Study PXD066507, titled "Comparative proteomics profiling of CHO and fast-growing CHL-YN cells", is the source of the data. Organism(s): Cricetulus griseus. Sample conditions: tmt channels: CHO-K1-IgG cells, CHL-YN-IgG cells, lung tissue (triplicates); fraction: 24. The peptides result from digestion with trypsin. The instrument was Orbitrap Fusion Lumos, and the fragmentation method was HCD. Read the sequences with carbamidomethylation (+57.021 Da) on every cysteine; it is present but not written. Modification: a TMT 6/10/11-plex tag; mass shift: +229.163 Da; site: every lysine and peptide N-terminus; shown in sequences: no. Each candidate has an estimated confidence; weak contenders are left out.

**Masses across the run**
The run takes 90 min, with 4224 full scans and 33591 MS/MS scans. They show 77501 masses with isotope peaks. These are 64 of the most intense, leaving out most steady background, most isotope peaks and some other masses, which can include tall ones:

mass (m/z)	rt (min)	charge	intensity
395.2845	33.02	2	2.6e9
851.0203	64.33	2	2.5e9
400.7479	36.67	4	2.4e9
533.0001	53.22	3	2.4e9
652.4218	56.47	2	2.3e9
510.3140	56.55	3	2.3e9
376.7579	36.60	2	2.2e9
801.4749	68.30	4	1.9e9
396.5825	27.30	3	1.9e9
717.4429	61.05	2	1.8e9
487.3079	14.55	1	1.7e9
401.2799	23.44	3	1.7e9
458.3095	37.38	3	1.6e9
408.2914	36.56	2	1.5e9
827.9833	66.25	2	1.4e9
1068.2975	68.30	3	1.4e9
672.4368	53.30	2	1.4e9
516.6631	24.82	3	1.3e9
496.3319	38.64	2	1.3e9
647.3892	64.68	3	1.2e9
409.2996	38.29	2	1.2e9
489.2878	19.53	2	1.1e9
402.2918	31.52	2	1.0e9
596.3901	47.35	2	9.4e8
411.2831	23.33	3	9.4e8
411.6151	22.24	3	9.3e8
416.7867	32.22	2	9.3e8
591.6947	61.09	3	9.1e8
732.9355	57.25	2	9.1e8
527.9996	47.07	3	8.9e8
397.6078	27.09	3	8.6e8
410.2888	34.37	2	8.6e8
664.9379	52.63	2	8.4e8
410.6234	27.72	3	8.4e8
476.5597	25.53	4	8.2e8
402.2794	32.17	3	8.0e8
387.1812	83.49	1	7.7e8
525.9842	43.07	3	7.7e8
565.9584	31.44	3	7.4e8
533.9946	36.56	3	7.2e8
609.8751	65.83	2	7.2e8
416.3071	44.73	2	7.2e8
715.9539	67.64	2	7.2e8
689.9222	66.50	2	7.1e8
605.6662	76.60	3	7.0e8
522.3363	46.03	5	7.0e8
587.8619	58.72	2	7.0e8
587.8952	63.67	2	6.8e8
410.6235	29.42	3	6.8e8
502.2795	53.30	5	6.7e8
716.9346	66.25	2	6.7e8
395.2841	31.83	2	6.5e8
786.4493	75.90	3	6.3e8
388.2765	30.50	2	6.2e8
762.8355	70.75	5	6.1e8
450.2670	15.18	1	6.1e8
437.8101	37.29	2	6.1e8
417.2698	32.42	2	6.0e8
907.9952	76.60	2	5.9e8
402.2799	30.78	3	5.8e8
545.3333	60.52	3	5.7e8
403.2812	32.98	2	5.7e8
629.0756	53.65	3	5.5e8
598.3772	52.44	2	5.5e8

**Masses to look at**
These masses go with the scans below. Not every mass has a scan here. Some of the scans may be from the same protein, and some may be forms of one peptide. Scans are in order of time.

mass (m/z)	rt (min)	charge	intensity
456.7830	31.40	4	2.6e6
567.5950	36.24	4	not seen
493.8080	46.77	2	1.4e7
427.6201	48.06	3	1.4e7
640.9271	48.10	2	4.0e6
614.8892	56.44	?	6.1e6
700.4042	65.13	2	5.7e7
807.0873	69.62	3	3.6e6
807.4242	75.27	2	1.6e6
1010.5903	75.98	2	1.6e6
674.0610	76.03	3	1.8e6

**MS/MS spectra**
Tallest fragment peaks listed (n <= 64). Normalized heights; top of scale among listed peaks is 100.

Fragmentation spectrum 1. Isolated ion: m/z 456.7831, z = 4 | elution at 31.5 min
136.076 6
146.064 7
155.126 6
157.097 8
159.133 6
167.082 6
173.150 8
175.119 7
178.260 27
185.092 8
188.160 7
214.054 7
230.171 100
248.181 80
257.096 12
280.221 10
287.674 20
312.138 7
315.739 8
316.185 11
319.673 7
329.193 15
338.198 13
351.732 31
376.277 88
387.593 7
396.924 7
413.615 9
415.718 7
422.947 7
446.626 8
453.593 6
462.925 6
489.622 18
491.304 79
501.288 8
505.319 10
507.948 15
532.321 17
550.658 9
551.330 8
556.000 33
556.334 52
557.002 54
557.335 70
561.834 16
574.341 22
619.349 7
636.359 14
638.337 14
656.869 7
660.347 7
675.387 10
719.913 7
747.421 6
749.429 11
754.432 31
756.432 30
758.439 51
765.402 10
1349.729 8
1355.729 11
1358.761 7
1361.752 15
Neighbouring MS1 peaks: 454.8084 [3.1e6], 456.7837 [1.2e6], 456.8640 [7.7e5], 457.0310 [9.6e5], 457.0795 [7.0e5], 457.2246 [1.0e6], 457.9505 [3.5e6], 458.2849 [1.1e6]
Identified fragments:
ion	m/z
whole tag	230.171
b2++	351.732
y1	376.277
b4+++	396.924
y2	505.319
y5++	561.834
y6++	619.349
y3	636.359
y4	765.402
Proposed peptide: KDKEMEK
Est. probability: 0.99
Lower-ranked matches: none found
Source protein: a variant or close relative of Protein CDV3 homolog isoform X5 (Cdv3, A0A9J7G167)

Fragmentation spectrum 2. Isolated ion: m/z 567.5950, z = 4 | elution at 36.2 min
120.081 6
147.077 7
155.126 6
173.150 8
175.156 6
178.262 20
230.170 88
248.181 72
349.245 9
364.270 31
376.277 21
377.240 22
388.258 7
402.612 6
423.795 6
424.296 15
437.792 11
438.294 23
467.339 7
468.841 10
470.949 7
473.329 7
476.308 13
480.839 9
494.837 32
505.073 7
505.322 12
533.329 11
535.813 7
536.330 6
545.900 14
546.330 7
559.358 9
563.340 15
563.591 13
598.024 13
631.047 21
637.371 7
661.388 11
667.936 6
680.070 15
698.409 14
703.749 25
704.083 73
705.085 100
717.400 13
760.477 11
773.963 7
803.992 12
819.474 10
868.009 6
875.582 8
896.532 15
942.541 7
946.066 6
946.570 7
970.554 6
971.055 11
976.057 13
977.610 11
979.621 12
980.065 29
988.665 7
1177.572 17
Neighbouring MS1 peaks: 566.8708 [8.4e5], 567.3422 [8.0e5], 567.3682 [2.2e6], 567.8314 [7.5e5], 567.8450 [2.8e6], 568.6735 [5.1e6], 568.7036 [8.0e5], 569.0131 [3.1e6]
Identified fragments:
ion	m/z
Imm-F	120.081
whole tag	230.170
a1	349.245
y3+++	364.270
y1	376.277
b1	377.240
y4+++	402.612
b2	476.308
b3	533.329
y8+++	536.330
y3++	545.900
precursor-NH3++++	563.340
precursor-NH3++++ M+1	563.591
y10+++	598.024
y11+++	631.047
b4	661.388
y5++	667.936
y7++	760.477
y8++	803.992
y10++	896.532
y11++	946.066
y11++ M+1	946.570
b9	1177.572
Proposed peptide: FVGQSGQEDKKK
Est. probability: 0.99
Lower-ranked matches: none found
Source protein: ATP-dependent RNA helicase DDX54 (Ddx54, A0A9J7FYM8)

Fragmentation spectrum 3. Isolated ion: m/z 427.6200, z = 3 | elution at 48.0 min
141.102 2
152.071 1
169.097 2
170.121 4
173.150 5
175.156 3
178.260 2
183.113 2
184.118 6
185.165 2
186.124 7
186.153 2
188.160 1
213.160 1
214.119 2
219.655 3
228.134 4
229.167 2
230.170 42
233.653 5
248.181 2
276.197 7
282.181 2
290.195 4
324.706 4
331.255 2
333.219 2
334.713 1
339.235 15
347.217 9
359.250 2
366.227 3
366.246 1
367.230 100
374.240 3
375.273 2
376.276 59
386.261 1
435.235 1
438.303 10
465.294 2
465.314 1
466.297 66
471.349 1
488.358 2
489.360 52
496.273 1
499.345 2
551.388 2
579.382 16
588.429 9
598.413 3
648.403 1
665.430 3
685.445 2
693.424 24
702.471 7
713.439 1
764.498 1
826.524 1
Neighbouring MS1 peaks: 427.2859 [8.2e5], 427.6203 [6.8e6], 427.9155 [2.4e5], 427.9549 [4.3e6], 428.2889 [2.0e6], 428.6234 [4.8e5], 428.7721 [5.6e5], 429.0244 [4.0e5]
Identified fragments:
ion	m/z
b1++	184.118
int VL-CO	185.165
int NV-CO	186.124
int VL	213.160
int NV	214.119
int LN	228.134
whole tag	230.170
b2++	233.653
b3++	290.195
a1	339.235
b4++	347.217
y1-NH3	359.250
b1	367.230
y1	376.276
a2	438.303
b2	466.297
y2-H2O	471.349
y2	489.360
a3	551.388
b3	579.382
y3	588.429
a4	665.430
y4-NH3	685.445
b4	693.424
y4	702.471
Proposed peptide: HVLNVLK
Est. probability: 0.99
Lower-ranked matches: none found
Source protein: Glutathione synthetase (Gss, G3HAP7)

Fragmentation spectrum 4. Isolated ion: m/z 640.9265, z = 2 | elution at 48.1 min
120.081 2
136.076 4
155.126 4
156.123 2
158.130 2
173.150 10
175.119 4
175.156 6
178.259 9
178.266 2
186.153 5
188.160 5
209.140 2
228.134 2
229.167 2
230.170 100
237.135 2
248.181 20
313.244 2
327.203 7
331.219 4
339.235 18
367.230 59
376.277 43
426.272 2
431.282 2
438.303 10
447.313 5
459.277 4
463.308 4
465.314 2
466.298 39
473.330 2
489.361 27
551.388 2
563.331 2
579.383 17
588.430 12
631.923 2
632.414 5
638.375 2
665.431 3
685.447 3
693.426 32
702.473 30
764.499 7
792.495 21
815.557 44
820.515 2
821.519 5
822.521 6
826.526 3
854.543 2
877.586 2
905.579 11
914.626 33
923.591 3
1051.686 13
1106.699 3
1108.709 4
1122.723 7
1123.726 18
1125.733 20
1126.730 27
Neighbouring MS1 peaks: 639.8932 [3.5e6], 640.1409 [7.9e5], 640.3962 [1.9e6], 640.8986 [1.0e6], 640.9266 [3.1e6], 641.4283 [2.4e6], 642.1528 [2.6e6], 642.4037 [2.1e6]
Same neutral mass as scan 3, in a different charge state and at about the same time. The peaks in common include scan 3's b1, b2, b3, b4, y1, y2, y3 and y4.
Identified fragments:
ion	m/z
int LN	228.134
whole tag	230.170
int VLN	327.203
a1	339.235
b1	367.230
y1	376.277
int VLNV	426.272
a2	438.303
b2	466.298
y2	489.361
a3	551.388
b3	579.383
y3	588.430
precursor-H2O++	631.923
precursor-NH3++	632.414
a4	665.431
y4-NH3	685.447
b4	693.426
y4	702.473
a5	764.499
b5	792.495
y5	815.557
a6	877.586
b6	905.579
y6	914.626
Proposed peptide: HVLNVLK
Est. probability: 0.99
Lower-ranked matches: none found
Source protein: Glutathione synthetase (Gss, G3HAP7)

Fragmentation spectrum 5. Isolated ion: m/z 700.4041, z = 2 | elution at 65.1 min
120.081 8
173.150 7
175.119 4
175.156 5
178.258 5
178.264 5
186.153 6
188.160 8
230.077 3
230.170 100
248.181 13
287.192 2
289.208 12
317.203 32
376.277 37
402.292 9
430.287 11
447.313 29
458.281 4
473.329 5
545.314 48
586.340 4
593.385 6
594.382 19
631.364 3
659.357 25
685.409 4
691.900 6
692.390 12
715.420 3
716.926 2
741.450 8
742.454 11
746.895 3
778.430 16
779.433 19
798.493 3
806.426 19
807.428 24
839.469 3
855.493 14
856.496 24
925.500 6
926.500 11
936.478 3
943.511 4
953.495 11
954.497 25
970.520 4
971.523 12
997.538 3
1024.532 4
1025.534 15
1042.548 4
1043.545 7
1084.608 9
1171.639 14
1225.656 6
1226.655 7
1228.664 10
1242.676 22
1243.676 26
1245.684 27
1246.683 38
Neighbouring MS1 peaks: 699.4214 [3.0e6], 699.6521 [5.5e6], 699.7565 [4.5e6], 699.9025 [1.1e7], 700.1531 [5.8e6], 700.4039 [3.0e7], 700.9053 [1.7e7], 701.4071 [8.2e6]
Identified fragments:
ion	m/z
Imm-F	120.081
whole tag	230.170
a1	289.208
b1	317.203
y1	376.277
a2	402.292
b2	430.287
y2	447.313
b3	545.314
y3	594.382
a4	631.364
b4	659.357
y4	741.450
a5	778.430
b5	806.426
y5	855.493
a6	925.500
b6	953.495
y6	970.520
b7	1024.532
Proposed peptide: SLDNFFAK
Est. probability: 0.99
Lower-ranked matches: none found
Source protein: Protein CDV3 homolog isoform X5 (Cdv3, A0A9J7G167)

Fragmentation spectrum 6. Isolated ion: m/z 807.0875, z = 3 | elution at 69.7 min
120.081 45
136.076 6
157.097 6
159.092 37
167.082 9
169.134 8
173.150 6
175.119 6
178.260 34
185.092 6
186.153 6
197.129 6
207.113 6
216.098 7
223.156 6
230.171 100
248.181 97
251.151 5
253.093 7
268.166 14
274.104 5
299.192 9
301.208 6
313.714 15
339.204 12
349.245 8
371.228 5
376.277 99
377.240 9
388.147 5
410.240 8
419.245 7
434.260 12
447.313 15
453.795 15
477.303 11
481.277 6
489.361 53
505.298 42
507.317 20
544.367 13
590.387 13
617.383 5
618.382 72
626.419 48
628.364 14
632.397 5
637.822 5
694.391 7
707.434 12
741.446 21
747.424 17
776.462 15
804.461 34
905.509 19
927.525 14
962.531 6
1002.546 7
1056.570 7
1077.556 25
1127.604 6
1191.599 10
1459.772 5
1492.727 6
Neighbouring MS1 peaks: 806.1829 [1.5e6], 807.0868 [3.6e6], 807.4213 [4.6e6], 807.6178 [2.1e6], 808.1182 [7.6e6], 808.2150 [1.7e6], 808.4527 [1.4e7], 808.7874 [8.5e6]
Identified fragments:
ion	m/z
Imm-F	120.081
Imm-W	159.092
int NT	216.098
int HL-CO	223.156
whole tag	230.171
int HL	251.151
int DH	253.093
int TGD	274.104
y3++	313.714
a1	349.245
y4++	371.228
y1	376.277
b1	377.240
int TGDN	388.147
b2	434.260
a3	477.303
y2	489.361
b3	505.298
a4	590.387
b4	618.382
y3	626.419
y4	741.446
a5	776.462
b5	804.461
b6	905.509
y5	927.525
b7	962.531
y6	1056.570
b8	1077.556
y7	1127.604
b9	1191.599
b12	1492.727
Proposed peptide: FGALWTGDNTAEWDHLK
Est. probability: 0.99
Lower-ranked matches: none found
Source protein: Neutral alpha-glucosidase AB (Ganab, A0A8C2MU62)

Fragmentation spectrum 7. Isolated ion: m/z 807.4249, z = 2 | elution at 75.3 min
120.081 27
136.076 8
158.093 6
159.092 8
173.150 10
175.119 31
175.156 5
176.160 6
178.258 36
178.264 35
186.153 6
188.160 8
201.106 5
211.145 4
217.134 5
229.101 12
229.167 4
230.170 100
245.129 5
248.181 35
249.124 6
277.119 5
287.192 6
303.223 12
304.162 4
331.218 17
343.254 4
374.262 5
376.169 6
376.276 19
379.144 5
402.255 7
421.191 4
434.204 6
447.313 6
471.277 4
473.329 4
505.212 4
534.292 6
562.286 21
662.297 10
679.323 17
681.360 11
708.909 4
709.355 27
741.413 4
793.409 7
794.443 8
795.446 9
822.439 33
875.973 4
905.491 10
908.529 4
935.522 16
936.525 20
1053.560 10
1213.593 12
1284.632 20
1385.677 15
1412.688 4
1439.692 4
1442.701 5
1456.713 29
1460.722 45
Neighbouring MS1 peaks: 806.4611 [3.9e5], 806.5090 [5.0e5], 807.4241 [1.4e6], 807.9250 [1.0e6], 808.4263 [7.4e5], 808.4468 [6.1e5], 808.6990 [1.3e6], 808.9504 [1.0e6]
Identified fragments:
ion	m/z
Imm-F	120.081
y1-NH3	158.093
y1	175.119
whole tag	230.170
a1	303.223
y2	304.162
b1	331.218
a2	374.262
int PMF	376.169
int ACF	379.144
b2	402.255
int CFL	421.191
y3-NH3	434.204
int PMFE	505.212
a3	534.292
b3	562.286
y5-NH3	662.297
y5	679.323
a4	681.360
b4	709.355
a5	794.443
b5	822.439
y7	905.491
b6	935.522
Proposed peptide: TACFLLPMFER
Est. probability: 0.99
Lower-ranked matches: none found
Source protein: ATP-dependent RNA helicase DDX54 (Ddx54, A0A9J7FYM8)

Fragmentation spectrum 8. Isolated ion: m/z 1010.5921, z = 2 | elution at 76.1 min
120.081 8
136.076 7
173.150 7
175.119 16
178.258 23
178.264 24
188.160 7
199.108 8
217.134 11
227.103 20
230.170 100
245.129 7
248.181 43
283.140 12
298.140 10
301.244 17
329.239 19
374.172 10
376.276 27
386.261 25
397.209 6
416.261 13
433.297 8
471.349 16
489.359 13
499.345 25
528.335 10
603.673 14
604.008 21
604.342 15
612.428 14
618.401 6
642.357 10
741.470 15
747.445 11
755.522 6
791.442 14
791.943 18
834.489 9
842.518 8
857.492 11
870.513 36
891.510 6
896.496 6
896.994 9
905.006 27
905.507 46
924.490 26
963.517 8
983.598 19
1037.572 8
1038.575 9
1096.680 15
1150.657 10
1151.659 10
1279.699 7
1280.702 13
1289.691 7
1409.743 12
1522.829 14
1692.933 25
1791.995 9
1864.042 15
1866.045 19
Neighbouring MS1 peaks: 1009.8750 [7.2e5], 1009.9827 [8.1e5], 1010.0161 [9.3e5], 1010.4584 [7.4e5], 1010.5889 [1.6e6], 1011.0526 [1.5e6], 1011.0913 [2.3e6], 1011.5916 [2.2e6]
Identified fragments:
ion	m/z
y1	175.119
whole tag	230.170
int PGQ	283.140
int PEA	298.140
a1	301.244
b1	329.239
b2	386.261
int PEAV	397.209
y4	416.261
a3	471.349
b3	499.345
b4	612.428
y6	642.357
b5	741.470
a6	842.518
b6	870.513
y9	924.490
b7	983.598
y10	1037.572
y10 M+1	1038.575
b8	1096.680
y11	1150.657
y11 M+1	1151.659
y12	1279.699
Proposed peptide: VGLLEELLPGQPEAVAR
Est. probability: 0.99
Lower-ranked matches: none found
Source protein: Glutathione synthetase (Gss, G3HAP7)

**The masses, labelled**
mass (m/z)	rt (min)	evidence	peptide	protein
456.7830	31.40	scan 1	KDKEMEK	a variant or close relative of Cdv3
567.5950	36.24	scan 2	FVGQSGQEDKKK	Ddx54
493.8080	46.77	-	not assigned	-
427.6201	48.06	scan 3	HVLNVLK	Gss
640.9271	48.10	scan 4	HVLNVLK	Gss
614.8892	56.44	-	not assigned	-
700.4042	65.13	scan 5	SLDNFFAK	Cdv3
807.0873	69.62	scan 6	FGALWTGDNTAEWDHLK	Ganab
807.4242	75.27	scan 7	TACFLLPMFER	Ddx54
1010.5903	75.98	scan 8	VGLLEELLPGQPEAVAR	Gss
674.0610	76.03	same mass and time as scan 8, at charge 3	VGLLEELLPGQPEAVAR	Gss

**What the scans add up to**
- Scans 1 and 5: 2 peptides of Protein CDV3 homolog isoform X5 (Cdv3, A0A9J7G167) or of its close relatives.
- Scans 2 and 7: 2 peptides of ATP-dependent RNA helicase DDX54 (Ddx54, A0A9J7FYM8). These scans cover residues 146-156 and 731-742 of its 877 residues.
- Scans 3, 4 and 8: 2 peptides of Glutathione synthetase (Gss, G3HAP7). These scans cover residues 165-171 and 314-330 of its 474 residues.